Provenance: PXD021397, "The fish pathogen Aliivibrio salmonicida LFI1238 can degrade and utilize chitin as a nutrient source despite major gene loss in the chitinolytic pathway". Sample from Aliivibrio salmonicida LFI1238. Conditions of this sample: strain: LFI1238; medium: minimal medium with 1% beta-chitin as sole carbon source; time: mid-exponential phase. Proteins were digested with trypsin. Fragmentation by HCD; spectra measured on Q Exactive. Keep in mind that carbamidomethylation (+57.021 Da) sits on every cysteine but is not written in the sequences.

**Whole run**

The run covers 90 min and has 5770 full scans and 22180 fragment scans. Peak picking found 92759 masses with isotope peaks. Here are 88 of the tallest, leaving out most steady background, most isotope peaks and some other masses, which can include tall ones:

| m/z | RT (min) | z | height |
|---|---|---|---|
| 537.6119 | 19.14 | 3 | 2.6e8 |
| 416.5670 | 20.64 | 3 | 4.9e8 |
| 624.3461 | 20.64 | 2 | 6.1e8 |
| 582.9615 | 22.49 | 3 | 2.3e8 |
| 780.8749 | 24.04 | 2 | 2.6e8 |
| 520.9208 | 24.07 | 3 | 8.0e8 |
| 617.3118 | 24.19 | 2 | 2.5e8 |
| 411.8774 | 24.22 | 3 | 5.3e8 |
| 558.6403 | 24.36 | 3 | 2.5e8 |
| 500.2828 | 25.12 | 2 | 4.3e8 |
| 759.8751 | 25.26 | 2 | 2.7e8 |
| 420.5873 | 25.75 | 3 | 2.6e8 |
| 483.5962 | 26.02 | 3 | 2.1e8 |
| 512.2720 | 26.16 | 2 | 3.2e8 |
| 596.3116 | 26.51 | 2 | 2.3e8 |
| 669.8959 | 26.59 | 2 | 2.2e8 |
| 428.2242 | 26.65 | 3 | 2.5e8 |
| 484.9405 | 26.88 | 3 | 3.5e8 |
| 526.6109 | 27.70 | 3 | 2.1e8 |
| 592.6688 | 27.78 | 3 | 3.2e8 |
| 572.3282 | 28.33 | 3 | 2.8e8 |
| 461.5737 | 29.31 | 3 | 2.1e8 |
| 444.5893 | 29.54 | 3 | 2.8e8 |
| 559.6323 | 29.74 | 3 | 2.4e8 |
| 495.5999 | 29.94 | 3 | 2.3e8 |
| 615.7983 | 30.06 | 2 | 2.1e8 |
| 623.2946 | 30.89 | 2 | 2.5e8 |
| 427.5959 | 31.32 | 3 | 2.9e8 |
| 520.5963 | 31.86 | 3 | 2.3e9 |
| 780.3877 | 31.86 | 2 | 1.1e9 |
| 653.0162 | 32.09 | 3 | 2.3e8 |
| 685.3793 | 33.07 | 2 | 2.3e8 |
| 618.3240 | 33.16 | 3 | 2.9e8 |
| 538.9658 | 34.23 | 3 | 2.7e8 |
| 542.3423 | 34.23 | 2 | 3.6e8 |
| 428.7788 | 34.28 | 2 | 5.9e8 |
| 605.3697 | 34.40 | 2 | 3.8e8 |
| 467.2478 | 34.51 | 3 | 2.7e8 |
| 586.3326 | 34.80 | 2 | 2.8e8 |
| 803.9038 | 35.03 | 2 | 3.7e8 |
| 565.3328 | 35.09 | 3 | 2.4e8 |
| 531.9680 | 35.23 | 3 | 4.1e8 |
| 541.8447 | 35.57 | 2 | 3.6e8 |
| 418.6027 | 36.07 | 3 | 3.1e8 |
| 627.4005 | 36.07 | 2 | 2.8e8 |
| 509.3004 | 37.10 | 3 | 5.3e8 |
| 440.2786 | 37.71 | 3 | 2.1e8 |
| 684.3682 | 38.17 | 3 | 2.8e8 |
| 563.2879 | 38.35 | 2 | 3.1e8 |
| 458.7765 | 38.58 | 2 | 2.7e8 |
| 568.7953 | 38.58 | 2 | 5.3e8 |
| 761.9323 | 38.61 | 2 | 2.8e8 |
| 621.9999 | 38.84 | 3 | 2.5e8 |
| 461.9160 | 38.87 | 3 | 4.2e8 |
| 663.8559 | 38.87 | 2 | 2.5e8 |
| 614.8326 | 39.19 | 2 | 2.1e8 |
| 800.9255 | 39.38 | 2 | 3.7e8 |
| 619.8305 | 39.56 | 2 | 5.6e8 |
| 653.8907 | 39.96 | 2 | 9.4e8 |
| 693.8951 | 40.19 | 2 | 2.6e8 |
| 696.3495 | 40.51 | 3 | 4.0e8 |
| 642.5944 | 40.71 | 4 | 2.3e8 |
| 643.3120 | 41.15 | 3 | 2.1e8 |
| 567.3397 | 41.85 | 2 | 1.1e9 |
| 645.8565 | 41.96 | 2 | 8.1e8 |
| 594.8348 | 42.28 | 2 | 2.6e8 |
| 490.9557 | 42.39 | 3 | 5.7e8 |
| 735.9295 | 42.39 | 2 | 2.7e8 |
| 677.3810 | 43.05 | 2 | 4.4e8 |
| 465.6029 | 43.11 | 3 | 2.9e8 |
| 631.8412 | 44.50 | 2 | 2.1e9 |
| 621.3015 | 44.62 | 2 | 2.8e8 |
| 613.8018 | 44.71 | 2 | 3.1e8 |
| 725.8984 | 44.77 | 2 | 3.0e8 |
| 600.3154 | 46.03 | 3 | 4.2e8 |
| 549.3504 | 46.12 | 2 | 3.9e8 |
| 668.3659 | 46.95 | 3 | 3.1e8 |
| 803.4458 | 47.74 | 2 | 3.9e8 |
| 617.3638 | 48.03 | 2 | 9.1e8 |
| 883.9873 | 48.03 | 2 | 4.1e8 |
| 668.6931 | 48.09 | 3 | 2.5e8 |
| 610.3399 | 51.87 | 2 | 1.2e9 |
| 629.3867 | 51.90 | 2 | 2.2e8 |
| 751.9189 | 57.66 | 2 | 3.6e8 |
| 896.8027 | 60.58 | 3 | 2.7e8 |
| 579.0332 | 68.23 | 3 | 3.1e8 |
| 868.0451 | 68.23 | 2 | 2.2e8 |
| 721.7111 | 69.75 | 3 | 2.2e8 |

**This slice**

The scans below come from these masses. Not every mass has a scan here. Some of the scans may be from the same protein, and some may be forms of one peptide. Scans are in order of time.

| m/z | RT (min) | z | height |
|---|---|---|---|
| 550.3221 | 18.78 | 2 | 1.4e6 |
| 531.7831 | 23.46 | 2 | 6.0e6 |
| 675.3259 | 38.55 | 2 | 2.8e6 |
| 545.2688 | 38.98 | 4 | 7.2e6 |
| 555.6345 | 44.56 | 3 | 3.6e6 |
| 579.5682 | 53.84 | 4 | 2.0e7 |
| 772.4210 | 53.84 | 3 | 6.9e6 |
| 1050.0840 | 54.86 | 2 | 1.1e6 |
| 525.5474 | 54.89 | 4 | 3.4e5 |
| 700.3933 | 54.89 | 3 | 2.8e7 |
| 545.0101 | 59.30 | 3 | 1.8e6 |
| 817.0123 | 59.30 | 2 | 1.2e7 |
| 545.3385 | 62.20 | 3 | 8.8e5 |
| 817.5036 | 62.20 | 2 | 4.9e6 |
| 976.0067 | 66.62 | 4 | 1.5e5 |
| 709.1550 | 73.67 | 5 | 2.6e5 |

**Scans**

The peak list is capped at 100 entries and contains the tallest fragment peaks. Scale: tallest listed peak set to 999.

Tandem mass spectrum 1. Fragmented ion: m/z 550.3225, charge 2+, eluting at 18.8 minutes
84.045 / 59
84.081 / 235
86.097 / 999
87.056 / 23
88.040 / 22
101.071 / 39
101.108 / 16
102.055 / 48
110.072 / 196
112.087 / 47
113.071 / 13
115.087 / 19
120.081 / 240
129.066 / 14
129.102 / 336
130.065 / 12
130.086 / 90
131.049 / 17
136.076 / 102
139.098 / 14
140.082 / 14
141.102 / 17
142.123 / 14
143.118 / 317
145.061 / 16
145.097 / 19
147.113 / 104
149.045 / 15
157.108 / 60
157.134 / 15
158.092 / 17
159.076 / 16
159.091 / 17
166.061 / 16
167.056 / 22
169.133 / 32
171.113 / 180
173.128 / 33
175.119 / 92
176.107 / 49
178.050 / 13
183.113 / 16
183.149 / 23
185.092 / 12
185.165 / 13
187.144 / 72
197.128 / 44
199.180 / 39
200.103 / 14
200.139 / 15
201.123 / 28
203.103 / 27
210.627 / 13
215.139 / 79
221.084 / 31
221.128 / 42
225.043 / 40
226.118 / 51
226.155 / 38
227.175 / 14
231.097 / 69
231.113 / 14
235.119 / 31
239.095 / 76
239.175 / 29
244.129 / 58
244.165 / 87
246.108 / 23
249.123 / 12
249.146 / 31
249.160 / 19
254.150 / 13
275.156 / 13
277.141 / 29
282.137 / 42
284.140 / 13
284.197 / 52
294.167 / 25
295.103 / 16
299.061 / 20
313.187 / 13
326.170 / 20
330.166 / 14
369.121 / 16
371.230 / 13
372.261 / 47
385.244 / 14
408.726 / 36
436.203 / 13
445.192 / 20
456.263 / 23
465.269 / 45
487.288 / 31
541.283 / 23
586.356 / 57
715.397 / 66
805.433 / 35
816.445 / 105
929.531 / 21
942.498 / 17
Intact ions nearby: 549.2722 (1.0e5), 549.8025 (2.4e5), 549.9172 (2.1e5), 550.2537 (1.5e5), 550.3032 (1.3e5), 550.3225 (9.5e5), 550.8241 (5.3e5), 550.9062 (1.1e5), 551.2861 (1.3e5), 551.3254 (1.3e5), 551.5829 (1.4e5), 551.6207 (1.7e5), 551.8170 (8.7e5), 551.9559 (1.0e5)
Peptide call: GLLTEVDKPK 0.99
Source protein: Transporter, BCCT family (VSAL_I1282, B6EK17)
Marked peaks: 147.11: y1 +K | 244.17: y2 +P | 372.26: y3 +K | 487.29: y4 +D | 586.36: y5 +V | 715.40: y6 +E | 816.45: y7 +T | 408.73: y7++ | 929.53: y8 +L | 465.27: y8++ | 171.11: b2 +GL | 284.20: b3 +L | 385.24: b4 +T | 129.10: y1-H2O | 130.09: y1-NH3 | 226.16: y2-H2O | 456.26: y8-H2O++ | 143.12: a2 | 187.14: int(LT-CO) | 197.13: int(LT-H2O) | 199.18: int(LL-CO) | 203.10: int(TE-CO) | 215.14: int(LT) | 227.18: int(LL) | 231.10: int(TE) | 244.13: int(DK) | 330.17: int(TEV) | 445.19: int(TEVD) | 84.05: imm. E-H2O | 84.08: imm. K-NH3 | 86.10: imm. L/I | 88.04: imm. D | 101.11: imm. K | 102.06: imm. E

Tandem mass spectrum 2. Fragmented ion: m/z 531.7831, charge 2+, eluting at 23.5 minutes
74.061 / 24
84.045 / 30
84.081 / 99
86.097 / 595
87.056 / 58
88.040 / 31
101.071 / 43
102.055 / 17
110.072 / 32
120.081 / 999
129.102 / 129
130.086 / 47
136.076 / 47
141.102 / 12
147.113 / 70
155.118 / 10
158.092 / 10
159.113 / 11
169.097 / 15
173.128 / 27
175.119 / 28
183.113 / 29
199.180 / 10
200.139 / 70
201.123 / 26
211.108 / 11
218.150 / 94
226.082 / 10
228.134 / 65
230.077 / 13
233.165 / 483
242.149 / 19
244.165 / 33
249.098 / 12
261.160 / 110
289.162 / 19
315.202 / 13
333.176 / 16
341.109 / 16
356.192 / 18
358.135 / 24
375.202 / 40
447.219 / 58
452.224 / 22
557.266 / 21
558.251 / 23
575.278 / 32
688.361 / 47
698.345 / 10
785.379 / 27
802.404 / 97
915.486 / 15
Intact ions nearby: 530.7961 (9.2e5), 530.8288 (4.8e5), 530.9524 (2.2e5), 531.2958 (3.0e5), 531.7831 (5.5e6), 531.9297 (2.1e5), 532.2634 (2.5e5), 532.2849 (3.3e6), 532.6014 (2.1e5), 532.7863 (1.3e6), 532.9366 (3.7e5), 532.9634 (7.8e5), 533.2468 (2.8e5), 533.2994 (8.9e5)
Peptide call: FLNLQNDAK 0.99
Source protein: V10 pilin (VSAL_I1141, B6EJ95)
Marked peaks: 147.11: y1 +K | 218.15: y2 +A | 333.18: y3 +D | 447.22: y4 +N | 575.28: y5 +Q | 688.36: y6 +L | 802.40: y7 +N | 915.49: y8 +L | 261.16: b2 +FL | 375.20: b3 +N | 129.10: y1-H2O | 130.09: y1-NH3 | 200.14: y2-H2O | 201.12: y2-NH3 | 557.27: y5-H2O | 558.25: y5-NH3 | 785.38: y7-NH3 | 233.17: a2 | 228.13: int(LN) | 230.08: int(ND) | 242.15: int(LQ) | 356.19: int(NLQ) | 358.14: int(QND) | 84.05: imm. Q-NH3 | 84.08: imm. K-NH3 | 86.10: imm. L/I | 87.06: imm. N | 88.04: imm. D | 101.07: imm. Q | 120.08: imm. F

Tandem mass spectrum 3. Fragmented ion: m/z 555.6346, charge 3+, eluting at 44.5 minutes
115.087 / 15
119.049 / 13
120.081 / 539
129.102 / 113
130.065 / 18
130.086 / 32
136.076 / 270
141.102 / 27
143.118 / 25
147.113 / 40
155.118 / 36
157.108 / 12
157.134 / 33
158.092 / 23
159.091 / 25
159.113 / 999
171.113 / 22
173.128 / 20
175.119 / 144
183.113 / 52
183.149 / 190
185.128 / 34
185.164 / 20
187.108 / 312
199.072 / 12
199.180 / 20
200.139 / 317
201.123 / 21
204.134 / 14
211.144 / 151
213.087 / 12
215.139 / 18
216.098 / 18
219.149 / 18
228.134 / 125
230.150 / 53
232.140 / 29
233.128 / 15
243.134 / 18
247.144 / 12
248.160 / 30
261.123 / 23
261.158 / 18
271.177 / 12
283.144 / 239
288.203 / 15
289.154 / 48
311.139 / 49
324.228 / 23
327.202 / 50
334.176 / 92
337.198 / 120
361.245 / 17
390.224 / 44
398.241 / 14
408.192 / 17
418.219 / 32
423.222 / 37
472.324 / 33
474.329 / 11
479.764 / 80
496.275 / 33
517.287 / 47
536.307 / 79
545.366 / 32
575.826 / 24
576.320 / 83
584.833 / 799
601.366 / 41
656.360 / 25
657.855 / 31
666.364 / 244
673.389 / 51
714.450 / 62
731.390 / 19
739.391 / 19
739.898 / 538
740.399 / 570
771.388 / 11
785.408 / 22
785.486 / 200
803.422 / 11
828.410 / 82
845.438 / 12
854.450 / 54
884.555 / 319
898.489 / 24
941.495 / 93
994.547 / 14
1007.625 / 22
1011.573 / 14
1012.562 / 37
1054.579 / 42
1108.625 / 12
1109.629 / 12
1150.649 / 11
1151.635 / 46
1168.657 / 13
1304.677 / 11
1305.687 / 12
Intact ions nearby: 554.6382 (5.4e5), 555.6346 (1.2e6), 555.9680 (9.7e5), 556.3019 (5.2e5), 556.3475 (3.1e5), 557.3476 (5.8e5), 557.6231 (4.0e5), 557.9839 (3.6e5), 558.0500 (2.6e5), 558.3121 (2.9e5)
Peptide call: SVFYPLLGDRVWGR 0.99
Source protein: Transporter, BCCT family (VSAL_I1282, B6EK17)
Marked peaks: 175.12: y1 +R | 232.14: y2 +G | 418.22: y3 +W | 517.29: y4 +V | 673.39: y5 +R | 337.20: y5++ | 845.44: y7 +GD | 423.22: y7++ | 479.76: y8++ +L | 536.31: y9++ +L | 1168.66: y10 +P | 584.83: y10++ | 666.36: y11++ +Y | 739.90: y12++ +F | 187.11: b2 +SV | 334.18: b3 +F | 157.11: y1-H2O | 158.09: y1-NH3 | 656.36: y5-NH3 | 771.39: y6-NH3 | 828.41: y7-NH3 | 941.50: y8-NH3 | 1054.58: y9-NH3 | 1150.65: y10-H2O | 1151.64: y10-NH3 | 575.83: y10-H2O++ | 576.32: y10-NH3++ | 657.86: y11-NH3++ | 731.39: y12-NH3++ | 159.11: a2 | 143.12: int(LG-CO) | 171.11: int(LG) | 183.15: int(PL-CO) | 211.14: int(PL) | 219.15: int(VF-CO) | 233.13: int(YP-CO) | 247.14: int(VF) | 261.12: int(YP) | 283.14: int(FY-CO) | 311.14: int(FY) | 324.23: int(PLL) | 408.19: int(FYP) | 496.28: int(PLLGD) | 120.08: imm. F | 136.08: imm. Y | 159.09: imm. W | 740.40: y12++ iso1

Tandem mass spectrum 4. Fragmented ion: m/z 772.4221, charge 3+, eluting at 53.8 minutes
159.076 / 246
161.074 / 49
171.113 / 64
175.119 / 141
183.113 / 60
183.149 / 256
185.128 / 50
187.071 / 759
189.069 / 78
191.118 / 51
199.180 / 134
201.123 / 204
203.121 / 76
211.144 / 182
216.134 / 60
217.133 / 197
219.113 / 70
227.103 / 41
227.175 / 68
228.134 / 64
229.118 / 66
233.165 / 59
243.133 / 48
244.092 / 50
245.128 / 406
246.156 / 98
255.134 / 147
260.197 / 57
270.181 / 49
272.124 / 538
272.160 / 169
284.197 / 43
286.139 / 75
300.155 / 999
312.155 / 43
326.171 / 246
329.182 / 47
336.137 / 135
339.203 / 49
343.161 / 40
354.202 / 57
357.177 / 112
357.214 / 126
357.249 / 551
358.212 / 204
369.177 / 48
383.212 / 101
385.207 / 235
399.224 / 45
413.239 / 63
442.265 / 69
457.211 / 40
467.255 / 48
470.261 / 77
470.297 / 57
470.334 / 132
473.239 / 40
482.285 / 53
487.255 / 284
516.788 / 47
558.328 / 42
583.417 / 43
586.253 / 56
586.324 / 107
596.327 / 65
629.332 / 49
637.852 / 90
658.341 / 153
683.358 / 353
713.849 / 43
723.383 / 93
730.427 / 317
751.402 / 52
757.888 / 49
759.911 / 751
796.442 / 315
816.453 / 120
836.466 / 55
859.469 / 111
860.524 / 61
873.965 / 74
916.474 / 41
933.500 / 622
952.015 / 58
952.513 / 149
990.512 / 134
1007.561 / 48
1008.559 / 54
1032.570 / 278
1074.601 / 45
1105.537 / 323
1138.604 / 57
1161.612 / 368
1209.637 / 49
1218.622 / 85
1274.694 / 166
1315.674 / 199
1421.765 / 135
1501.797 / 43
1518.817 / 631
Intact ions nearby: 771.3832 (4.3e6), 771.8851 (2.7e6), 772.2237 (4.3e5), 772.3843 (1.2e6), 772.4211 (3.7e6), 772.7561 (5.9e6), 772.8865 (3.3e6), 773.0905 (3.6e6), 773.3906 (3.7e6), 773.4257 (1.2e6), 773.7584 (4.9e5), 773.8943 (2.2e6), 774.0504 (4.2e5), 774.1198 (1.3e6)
Peptide call: DALLGVDIPFIEVHLSNVHAR 0.99
Source protein: 3-dehydroquinate dehydratase (aroQ, B6ENA0)
Marked peaks: 175.12: y1 +R | 246.16: y2 +A | 383.21: y3 +H | 482.29: y4 +V | 596.33: y5 +N | 683.36: y6 +S | 796.44: y7 +L | 933.50: y8 +H | 467.26: y8++ | 1032.57: y9 +V | 516.79: y9++ | 1161.61: y10 +E | 1274.69: y11 +I | 637.85: y11++ | 1421.77: y12 +F | 1518.82: y13 +P | 759.91: y13++ | 816.45: y14++ +I | 873.97: y15++ +D | 952.02: y17++ +GV | 1008.56: y18++ +L | 187.07: b2 +DA | 300.16: b3 +L | 413.24: b4 +L | 470.26: b5 +G | 916.47: y8-NH3 | 629.33: y11-NH3++ | 1501.80: b14-H2O | 751.40: b14-H2O++ | 159.08: a2 | 272.16: a3 | 442.27: a5 | 171.11: int(LG) | 183.11: int(LS-H2O) | 183.15: int(IP-CO) | 185.13: int(AL) | 199.18: int(LL-CO) | 201.12: int(LS) | 211.14: int(IP) | 217.13: int(PF-CO) | 227.18: int(LL) | 229.12: int(DI) | 243.13: int(IE) | 245.13: int(PF) | 270.18: int(LGV) | 272.12: int(GVD) | 284.20: int(LLG) | 326.17: int(DIP) | 358.21: int(IPF) | 385.21: int(LGVD) | 473.24: int(DIPF) | 487.26: int(PFIE) | 586.32: int(PFIEV) | 723.38: int(PFIEVH)
Apparently also in the isolation window: GMFAMM(+15.99)NYLLPLK [z=2] - 189.07: b2 | 260.20: y2 | 336.14: b3 | 357.25: y3 | 470.33: y4 | 583.42: y5 | 860.52: y7 | 1007.56: y8 | 1138.60: y9 | 1209.64: y10

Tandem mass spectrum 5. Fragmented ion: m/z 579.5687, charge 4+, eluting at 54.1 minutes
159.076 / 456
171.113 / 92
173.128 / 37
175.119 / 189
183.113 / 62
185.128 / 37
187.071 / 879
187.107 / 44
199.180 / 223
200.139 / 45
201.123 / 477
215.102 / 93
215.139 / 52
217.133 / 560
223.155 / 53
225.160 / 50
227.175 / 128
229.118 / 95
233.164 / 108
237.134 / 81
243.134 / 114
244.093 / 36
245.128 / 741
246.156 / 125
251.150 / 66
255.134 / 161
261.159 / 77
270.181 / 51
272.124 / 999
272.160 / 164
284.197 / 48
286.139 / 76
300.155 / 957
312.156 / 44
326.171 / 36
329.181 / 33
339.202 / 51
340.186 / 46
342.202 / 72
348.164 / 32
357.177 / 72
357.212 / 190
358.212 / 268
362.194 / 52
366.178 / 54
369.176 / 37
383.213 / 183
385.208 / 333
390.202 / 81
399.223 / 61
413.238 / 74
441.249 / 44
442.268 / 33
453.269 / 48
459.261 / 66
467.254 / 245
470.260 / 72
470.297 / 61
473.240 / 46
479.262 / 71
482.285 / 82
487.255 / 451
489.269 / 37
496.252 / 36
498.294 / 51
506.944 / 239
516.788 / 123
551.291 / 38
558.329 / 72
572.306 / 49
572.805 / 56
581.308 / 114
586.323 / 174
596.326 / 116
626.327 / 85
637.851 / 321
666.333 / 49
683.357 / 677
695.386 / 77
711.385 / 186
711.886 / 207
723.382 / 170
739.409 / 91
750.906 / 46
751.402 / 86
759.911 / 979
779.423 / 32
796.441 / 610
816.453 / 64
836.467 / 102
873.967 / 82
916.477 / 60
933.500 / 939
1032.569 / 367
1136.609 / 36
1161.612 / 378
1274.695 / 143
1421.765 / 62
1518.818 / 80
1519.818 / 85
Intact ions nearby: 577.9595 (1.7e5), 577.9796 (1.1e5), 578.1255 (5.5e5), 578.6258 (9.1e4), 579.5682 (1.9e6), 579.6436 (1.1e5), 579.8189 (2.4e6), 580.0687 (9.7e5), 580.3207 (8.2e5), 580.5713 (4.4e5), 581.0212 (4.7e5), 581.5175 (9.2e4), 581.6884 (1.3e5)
Same neutral mass as scan 4, in a different charge state and at about the same time. The peaks in common include that scan's y10, y11, y11++, y12, y13, y13++, y14++ and y15++.
Peptide call: DALLGVDIPFIEVHLSNVHAR 0.99
Source protein: 3-dehydroquinate dehydratase (aroQ, B6ENA0)
Marked peaks: 175.12: y1 +R | 246.16: y2 +A | 383.21: y3 +H | 482.29: y4 +V | 596.33: y5 +N | 683.36: y6 +S | 796.44: y7 +L | 933.50: y8 +H | 467.25: y8++ | 1032.57: y9 +V | 516.79: y9++ | 1161.61: y10 +E | 581.31: y10++ | 1274.70: y11 +I | 637.85: y11++ | 1421.77: y12 +F | 711.39: y12++ | 1518.82: y13 +P | 759.91: y13++ | 506.94: y13+++ | 816.45: y14++ +I | 873.97: y15++ +D | 187.07: b2 +DA | 300.16: b3 +L | 413.24: b4 +L | 470.26: b5 +G | 1519.82: b14 | 916.48: y8-NH3 | 572.31: y10-H2O++ | 750.91: y13-H2O++ | 779.42: b8-H2O | 751.40: b14-H2O++ | 159.08: a2 | 272.16: a3 | 442.27: a5 | 171.11: int(LG) | 173.13: int(LS-CO) | 183.11: int(LS-H2O) | 185.13: int(AL) | 187.11: int(VD-CO) | 199.18: int(LL-CO) | 201.12: int(LS) | 215.10: int(VD) | 215.14: int(IE-CO) | 217.13: int(PF-CO) | 223.16: int(HL-CO) | 227.18: int(LL) | 229.12: int(DI) | 233.16: int(FI-CO) | 237.13: int(VH) | 243.13: int(IE) | 245.13: int(PF) | 251.15: int(HL) | 261.16: int(FI) | 270.18: int(LGV) | 272.12: int(GVD) | 284.20: int(LLG) | 326.17: int(DIP) | 342.20: int(IEV) | 348.16: int(EVH-H2O) | 358.21: int(IPF) | 366.18: int(EVH) | 385.21: int(LGVD) | 390.20: int(FIE) | 473.24: int(DIPF) | 479.26: int(IEVH) | 487.26: int(PFIE) | 489.27: int(FIEV) | 586.32: int(PFIEV) | 723.38: int(PFIEVH) | 572.81: y10-H2O++ iso1 | 711.89: y12++ iso1

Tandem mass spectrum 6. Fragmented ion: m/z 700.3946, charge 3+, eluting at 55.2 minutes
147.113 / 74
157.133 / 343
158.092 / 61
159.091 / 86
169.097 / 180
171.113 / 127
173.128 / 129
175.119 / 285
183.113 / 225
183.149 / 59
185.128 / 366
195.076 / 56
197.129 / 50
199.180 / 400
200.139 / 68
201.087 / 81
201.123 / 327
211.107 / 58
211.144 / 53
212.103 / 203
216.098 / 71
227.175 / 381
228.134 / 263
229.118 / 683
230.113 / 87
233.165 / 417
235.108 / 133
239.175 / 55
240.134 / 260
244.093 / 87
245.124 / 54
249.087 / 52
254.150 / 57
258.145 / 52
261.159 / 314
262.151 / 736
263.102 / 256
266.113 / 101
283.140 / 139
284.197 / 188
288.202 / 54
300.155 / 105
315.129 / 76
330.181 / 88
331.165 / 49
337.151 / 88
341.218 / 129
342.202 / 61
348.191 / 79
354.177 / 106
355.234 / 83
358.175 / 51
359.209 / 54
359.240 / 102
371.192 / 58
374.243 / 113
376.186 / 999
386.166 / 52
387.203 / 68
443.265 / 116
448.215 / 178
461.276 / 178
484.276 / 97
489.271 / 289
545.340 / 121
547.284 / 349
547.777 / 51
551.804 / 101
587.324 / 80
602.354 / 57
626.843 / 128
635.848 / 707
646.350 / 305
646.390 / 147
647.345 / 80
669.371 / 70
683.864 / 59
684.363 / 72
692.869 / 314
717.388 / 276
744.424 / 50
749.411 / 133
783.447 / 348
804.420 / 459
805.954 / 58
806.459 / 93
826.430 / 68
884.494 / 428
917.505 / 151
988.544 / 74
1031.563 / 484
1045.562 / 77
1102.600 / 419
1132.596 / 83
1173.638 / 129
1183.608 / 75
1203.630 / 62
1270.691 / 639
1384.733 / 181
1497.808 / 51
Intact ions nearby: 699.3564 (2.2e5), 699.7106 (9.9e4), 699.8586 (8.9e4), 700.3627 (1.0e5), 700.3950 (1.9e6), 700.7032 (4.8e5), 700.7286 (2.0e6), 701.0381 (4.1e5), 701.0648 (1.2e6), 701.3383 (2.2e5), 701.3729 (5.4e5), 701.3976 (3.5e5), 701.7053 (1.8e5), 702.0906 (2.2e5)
Peptide call: IDFIIINPAAFTHTSVALR 0.99
Source protein: 3-dehydroquinate dehydratase (aroQ, B6ENA0)
Marked peaks: 175.12: y1 +R | 288.20: y2 +L | 359.24: y3 +A | 545.34: y5 +SV | 646.39: y6 +T | 783.45: y7 +H | 884.49: y8 +T | 1031.56: y9 +F | 1102.60: y10 +A | 551.80: y10++ | 1173.64: y11 +A | 587.32: y11++ | 1270.69: y12 +P | 635.85: y12++ | 1384.73: y13 +N | 692.87: y13++ | 1497.81: y14 +I | 749.41: y14++ | 805.95: y15++ +I | 229.12: b2 +ID | 376.19: b3 +F | 489.27: b4 +I | 602.35: b5 +I | 158.09: y1-NH3 | 626.84: y12-H2O++ | 683.86: y13-H2O++ | 684.36: y13-NH3++ | 211.11: b2-H2O | 358.18: b3-H2O | 201.12: a2 | 348.19: a3 | 461.28: a4 | 157.13: int(AL-CO) | 169.10: int(PA) | 171.11: int(VA) | 185.13: int(AL) | 199.18: int(II-CO) | 200.14: int(IN-CO) | 212.10: int(NP) | 227.18: int(II) | 228.13: int(IN) | 233.17: int(FI-CO) | 235.11: int(DF-CO) | 240.13: int(PAA) | 258.15: int(SVA) | 261.16: int(FI) | 263.10: int(DF) | 283.14: int(NPA) | 284.20: int(VAL) | 341.22: int(IIN) | 354.18: int(NPAA) | 374.24: int(FII) | 387.20: int(PAAF) | 806.46: y15++ iso1

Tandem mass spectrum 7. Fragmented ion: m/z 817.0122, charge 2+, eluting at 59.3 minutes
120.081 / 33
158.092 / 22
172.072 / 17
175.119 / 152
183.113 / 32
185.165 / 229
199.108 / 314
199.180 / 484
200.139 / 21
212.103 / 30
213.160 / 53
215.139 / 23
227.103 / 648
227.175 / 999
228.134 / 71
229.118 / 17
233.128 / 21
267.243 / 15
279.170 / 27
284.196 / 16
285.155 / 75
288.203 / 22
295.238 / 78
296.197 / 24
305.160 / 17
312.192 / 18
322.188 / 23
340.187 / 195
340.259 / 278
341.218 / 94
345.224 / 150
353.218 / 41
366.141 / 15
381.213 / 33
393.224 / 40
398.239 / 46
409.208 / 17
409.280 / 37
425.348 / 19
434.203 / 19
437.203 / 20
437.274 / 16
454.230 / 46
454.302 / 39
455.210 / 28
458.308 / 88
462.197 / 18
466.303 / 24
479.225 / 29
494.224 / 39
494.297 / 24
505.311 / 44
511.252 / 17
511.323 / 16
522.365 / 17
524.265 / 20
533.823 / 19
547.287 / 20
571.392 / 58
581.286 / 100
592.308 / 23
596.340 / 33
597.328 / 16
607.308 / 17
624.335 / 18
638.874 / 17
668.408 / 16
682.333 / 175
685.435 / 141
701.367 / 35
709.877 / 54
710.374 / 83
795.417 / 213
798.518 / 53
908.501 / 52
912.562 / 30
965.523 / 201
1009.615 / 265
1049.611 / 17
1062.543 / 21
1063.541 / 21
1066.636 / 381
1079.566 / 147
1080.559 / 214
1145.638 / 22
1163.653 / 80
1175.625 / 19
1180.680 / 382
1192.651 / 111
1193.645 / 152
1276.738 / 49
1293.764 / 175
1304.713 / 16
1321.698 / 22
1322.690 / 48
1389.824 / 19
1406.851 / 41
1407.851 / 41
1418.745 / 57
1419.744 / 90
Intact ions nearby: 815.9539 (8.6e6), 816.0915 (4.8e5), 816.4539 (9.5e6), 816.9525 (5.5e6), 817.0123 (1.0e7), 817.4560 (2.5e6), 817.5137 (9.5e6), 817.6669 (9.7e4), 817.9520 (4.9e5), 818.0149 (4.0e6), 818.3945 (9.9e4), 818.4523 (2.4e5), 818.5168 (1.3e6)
Peptide call: ILILNGPNLNLLGLR 0.99
Source protein: 3-dehydroquinate dehydratase (aroQ, B6ENA0)
Marked peaks: 175.12: y1 +R | 288.20: y2 +L | 345.22: y3 +G | 458.31: y4 +L | 571.39: y5 +L | 685.44: y6 +N | 798.52: y7 +L | 912.56: y8 +N | 1009.62: y9 +P | 505.31: y9++ | 1066.64: y10 +G | 533.82: y10++ | 1180.68: y11 +N | 1293.76: y12 +L | 1406.85: y13 +I | 227.18: b2 +IL | 340.26: b3 +I | 158.09: y1-NH3 | 668.41: y6-NH3 | 1049.61: y10-NH3 | 1163.65: y11-NH3 | 1276.74: y12-NH3 | 638.87: y12-NH3++ | 1389.82: y13-NH3 | 199.18: a2 | 172.07: int(NG) | 200.14: int(LN-CO) | 212.10: int(PN) | 228.13: int(LN) | 284.20: int(LLG) | 285.16: int(LNG) | 341.22: int(ILN) | 398.24: int(ILNG) | 454.30: int(LILN) | 1407.85: y13 iso1
Apparently also in the isolation window: VIPELNGLLTGMAFR [z=2] - 213.16: b2 | 322.19: y2 | 393.22: y3 | 524.27: y4 | 581.29: y5 | 682.33: y6 | 795.42: y7 | 908.50: y8 | 965.52: y9 | 1079.57: y10 | 1192.65: y11 | 1321.70: y12 | 1418.75: y13

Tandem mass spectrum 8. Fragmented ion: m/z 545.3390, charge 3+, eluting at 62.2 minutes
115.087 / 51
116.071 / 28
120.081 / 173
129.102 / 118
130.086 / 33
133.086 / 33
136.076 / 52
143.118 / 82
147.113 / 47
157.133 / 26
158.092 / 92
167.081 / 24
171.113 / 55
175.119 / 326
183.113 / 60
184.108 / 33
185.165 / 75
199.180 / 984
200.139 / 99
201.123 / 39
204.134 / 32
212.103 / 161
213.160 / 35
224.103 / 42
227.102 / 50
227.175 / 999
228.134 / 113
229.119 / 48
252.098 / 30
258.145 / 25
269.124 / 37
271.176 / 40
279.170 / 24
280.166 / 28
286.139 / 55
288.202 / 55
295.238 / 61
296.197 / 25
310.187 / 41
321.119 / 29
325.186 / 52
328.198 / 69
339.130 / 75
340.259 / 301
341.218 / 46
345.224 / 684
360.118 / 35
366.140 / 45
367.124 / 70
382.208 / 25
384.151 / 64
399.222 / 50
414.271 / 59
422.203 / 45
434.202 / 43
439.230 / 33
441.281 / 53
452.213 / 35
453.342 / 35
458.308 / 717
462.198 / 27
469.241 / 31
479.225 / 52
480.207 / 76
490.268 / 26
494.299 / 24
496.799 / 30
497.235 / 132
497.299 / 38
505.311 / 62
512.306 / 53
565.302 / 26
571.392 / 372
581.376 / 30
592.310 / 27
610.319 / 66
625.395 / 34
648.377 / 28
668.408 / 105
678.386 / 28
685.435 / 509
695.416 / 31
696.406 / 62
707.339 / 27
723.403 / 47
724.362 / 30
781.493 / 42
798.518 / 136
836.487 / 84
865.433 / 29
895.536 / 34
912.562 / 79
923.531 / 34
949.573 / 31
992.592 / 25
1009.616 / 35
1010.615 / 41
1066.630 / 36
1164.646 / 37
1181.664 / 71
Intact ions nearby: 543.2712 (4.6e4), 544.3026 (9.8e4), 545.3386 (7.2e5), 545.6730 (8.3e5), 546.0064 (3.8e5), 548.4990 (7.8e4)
Relative to scan 7, the neutral mass is about 0.99 Da heavier. Recurring here: that scan's y4, y5, y6, y7, y8, y9, y9++ and y10. Shifted by that mass: that scan's y11 to 1181.66.
Peptide call: ILILN(+0.98)GPNLNLLGLR 0.98
Source protein: 3-dehydroquinate dehydratase (aroQ, B6ENA0)
Marked peaks: 175.12: y1 +R | 288.20: y2 +L | 345.22: y3 +G | 458.31: y4 +L | 571.39: y5 +L | 685.44: y6 +N | 798.52: y7 +L | 912.56: y8 +N | 1009.62: y9 +P | 505.31: y9++ | 1066.63: y10 +G | 1181.66: y11 +N(+0.98) | 227.18: b2 +IL | 340.26: b3 +I | 453.34: b4 +L | 625.40: b6 +N(+0.98)G | 836.49: b8 +PN | 949.57: b9 +L | 158.09: y1-NH3 | 271.18: y2-NH3 | 328.20: y3-NH3 | 441.28: y4-NH3 | 668.41: y6-NH3 | 781.49: y7-NH3 | 895.54: y8-NH3 | 992.59: y9-NH3 | 496.80: y9-NH3++ | 1164.65: y11-NH3 | 199.18: a2 | 143.12: int(LG-CO) | 171.11: int(LG) | 184.11: int(PN-CO) | 200.14: int(NL-CO) | 201.12: int(LN(+0.98)-CO) | 212.10: int(PN) | 228.13: int(NL) | 229.12: int(LN(+0.98)) | 269.12: int(GPN) | 286.14: int(LN(+0.98)G) | 325.19: int(PNL) | 341.22: int(LNL) | 382.21: int(GPNL) | 384.15: int(N(+0.98)GPN) | 399.22: int(ILN(+0.98)G) | 439.23: int(PNLN) | 1010.62: y9 iso1

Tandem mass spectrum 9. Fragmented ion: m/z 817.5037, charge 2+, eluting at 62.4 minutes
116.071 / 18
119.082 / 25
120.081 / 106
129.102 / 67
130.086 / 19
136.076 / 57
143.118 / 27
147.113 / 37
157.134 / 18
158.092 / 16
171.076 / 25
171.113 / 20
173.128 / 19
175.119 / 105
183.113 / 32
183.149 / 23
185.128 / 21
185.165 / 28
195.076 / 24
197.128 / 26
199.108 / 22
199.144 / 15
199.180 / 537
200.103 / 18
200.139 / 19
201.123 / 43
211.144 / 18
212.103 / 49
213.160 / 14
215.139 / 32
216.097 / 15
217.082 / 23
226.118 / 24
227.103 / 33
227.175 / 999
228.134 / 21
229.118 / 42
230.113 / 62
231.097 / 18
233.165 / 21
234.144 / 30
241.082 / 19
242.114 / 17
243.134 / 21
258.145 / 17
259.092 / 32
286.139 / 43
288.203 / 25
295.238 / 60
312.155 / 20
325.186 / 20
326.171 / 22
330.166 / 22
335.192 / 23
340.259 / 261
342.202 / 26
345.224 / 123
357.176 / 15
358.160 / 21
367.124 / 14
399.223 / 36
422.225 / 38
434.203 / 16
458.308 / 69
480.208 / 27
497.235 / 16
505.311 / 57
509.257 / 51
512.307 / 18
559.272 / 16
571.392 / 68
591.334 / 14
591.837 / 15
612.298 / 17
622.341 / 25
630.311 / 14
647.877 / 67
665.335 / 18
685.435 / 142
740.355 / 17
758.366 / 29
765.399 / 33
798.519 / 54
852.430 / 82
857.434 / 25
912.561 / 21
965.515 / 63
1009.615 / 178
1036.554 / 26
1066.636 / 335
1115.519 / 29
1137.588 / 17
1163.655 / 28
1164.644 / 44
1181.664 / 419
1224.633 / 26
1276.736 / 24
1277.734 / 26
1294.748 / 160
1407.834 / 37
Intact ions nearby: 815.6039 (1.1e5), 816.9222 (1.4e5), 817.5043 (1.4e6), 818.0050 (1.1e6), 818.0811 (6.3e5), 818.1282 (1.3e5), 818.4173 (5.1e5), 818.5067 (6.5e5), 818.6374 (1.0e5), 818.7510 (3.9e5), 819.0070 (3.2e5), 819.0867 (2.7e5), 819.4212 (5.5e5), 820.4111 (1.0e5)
The same neutral mass as scan 8, at another charge and at about the same time. Shared peaks include that scan's y5, y6, y7, y8, y9, y9++, y10 and y11.
Peptide call: ILILN(+0.98)GPNLNLLGLR 0.99
Source protein: 3-dehydroquinate dehydratase (aroQ, B6ENA0)
Marked peaks: 175.12: y1 +R | 288.20: y2 +L | 345.22: y3 +G | 458.31: y4 +L | 571.39: y5 +L | 685.44: y6 +N | 798.52: y7 +L | 912.56: y8 +N | 1009.62: y9 +P | 505.31: y9++ | 1066.64: y10 +G | 1181.66: y11 +N(+0.98) | 591.33: y11++ | 1294.75: y12 +L | 647.88: y12++ | 1407.83: y13 +I | 227.18: b2 +IL | 340.26: b3 +I | 158.09: y1-NH3 | 1164.64: y11-NH3 | 199.18: a2 | 143.12: int(LG-CO) | 171.11: int(LG) | 200.14: int(NL-CO) | 201.12: int(LN(+0.98)-CO) | 212.10: int(PN) | 228.13: int(NL) | 229.12: int(LN(+0.98)) | 286.14: int(LN(+0.98)G) | 325.19: int(PNL) | 342.20: int(ILN(+0.98)) | 399.22: int(ILN(+0.98)G) | 591.84: y11++ iso1

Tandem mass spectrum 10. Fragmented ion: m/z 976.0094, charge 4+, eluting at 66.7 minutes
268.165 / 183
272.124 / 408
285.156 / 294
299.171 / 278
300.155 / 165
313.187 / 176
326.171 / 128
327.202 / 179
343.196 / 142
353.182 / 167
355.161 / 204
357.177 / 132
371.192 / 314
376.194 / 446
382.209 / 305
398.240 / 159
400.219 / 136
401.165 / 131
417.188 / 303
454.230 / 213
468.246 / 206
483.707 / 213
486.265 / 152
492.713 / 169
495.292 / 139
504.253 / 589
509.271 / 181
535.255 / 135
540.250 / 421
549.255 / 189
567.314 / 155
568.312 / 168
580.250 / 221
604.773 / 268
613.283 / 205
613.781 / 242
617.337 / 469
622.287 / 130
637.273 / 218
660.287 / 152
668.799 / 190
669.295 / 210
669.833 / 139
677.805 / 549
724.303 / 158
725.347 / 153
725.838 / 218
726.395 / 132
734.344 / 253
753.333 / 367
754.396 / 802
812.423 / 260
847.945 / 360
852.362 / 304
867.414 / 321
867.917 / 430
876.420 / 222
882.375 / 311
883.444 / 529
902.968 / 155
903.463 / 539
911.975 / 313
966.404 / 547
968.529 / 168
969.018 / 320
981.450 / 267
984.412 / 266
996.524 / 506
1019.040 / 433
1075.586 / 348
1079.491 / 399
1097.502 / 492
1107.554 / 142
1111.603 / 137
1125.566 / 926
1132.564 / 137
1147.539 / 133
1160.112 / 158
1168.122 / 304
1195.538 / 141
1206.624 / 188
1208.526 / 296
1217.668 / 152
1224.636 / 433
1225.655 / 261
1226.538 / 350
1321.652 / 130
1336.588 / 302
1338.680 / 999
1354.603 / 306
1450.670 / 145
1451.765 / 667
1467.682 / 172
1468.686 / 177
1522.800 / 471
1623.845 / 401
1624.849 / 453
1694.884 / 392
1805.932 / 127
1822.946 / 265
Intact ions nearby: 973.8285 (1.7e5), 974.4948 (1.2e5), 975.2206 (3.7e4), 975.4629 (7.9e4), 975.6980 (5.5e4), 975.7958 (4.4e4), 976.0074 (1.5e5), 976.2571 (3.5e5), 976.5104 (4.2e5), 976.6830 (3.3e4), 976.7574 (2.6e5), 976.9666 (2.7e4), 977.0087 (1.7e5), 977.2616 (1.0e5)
Peptide call: EPAHYGSQNLEQIVNALTIQATALNVELEHLQSNR 0.90
Source protein: 3-dehydroquinate dehydratase (aroQ, B6ENA0)
Marked peaks: 376.19: y3 +SNR | 504.25: y4 +Q | 617.34: y5 +L | 754.40: y6 +H | 883.44: y7 +E | 996.52: y8 +L | 1125.57: y9 +E | 1224.64: y10 +V | 1338.68: y11 +N | 1451.77: y12 +L | 1522.80: y13 +A | 1623.85: y14 +T | 812.42: y14++ | 1694.88: y15 +A | 847.95: y15++ | 1822.95: y16 +Q | 911.98: y16++ | 1019.04: y18++ +TI | 1075.59: y19++ +L | 1168.12: y21++ +NA | 1217.67: y22++ +V | 984.41: b9 | 492.71: b9++ | 1097.50: b10 +L | 549.26: b10++ | 1226.54: b11 +E | 613.78: b11++ | 1354.60: b12 +Q | 677.81: b12++ | 1467.68: b13 +I | 734.34: b13++ | 876.42: b16++ +VNA | 1107.55: y9-H2O | 1206.62: y10-H2O | 1321.65: y11-NH3 | 1805.93: y16-NH3 | 902.97: y16-H2O++ | 903.46: y16-NH3++ | 417.19: b4-H2O | 580.25: b5-H2O | 637.27: b6-H2O | 724.30: b7-H2O | 852.36: b8-H2O | 966.40: b9-H2O | 483.71: b9-H2O++ | 1079.49: b10-H2O | 540.25: b10-H2O++ | 1208.53: b11-H2O | 604.77: b11-H2O++ | 1336.59: b12-H2O | 668.80: b12-H2O++ | 669.30: b12-NH3++ | 1450.67: b13-NH3 | 725.35: b13-H2O++ | 725.84: b13-NH3++ | 867.41: b16-H2O++ | 867.92: b16-NH3++ | 285.16: int(VNA) | 299.17: int(NAL) | 313.19: int(IQA) | 327.20: int(IVN) | 343.20: int(TIQ) | 353.18: int(LEQ-H2O) | 357.18: int(NLE) | 371.19: int(LEQ) | 398.24: int(IVNA) | 400.22: int(NALT) | 1468.69: b13 iso1 | 1624.85: y14 iso1

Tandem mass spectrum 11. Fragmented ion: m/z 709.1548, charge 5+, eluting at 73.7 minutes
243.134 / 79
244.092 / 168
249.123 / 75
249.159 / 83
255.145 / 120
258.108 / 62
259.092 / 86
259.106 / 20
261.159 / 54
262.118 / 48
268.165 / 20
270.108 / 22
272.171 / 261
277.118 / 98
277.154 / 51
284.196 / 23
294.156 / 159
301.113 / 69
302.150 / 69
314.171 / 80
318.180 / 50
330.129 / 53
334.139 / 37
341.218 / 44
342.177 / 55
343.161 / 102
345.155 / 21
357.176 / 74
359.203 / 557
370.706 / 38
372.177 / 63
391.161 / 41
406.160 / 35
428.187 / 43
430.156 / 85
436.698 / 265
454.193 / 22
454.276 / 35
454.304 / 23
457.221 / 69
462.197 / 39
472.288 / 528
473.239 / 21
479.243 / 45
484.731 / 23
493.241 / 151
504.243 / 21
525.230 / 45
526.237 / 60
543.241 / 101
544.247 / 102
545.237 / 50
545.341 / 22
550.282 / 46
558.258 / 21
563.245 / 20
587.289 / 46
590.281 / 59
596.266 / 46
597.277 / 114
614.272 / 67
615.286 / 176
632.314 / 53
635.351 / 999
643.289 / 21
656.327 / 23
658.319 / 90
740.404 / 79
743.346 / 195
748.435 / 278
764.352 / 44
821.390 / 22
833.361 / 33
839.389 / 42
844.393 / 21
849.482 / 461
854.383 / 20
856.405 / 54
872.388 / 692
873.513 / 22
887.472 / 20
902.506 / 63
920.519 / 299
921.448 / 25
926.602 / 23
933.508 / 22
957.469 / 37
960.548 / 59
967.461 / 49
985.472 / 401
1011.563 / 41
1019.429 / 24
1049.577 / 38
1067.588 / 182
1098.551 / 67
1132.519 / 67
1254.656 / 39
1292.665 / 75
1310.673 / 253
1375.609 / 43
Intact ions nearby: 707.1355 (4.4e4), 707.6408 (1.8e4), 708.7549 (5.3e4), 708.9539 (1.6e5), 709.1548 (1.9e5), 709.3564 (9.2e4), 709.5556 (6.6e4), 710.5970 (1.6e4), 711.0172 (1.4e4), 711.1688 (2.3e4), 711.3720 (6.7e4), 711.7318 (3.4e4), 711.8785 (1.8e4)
Peptide call: unidentified

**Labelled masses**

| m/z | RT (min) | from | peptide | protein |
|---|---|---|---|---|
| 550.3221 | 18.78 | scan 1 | GLLTEVDKPK | Transporter, BCCT family (B6EK17) |
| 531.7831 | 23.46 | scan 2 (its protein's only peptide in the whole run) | FLNLQNDAK | V10 pilin (B6EJ95) (rests on one peptide) |
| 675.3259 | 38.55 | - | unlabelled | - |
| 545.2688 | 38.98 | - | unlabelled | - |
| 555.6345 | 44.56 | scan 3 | SVFYPLLGDRVWGR | Transporter, BCCT family (B6EK17) |
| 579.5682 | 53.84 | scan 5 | DALLGVDIPFIEVHLSNVHAR | aroQ |
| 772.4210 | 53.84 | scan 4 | DALLGVDIPFIEVHLSNVHAR | aroQ |
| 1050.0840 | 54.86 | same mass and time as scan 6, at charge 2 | IDFIIINPAAFTHTSVALR | aroQ |
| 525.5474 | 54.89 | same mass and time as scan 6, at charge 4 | IDFIIINPAAFTHTSVALR | aroQ |
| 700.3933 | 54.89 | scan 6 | IDFIIINPAAFTHTSVALR | aroQ |
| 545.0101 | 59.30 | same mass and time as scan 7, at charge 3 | ILILNGPNLNLLGLR | aroQ |
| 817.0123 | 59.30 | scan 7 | ILILNGPNLNLLGLR | aroQ |
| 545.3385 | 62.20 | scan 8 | ILILN(+0.98)GPNLNLLGLR | aroQ |
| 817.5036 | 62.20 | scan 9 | ILILN(+0.98)GPNLNLLGLR | aroQ |
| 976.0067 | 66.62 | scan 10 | EPAHYGSQNLEQIVNALTIQATALNVELEHLQSNR | aroQ |
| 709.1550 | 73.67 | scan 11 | unlabelled | - |

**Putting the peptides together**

- Scans 1 and 3: 2 peptides of Transporter, BCCT family (VSAL_I1282, B6EK17). These scans cover residues 197-210 and 518-527 of its 534 residues.
- Scans 4, 5, 6, 7, 8, 9 and 10: 4 peptides of 3-dehydroquinate dehydratase (aroQ, B6ENA0). These scans cover residues 7-56 and 71-110 of its 149 residues.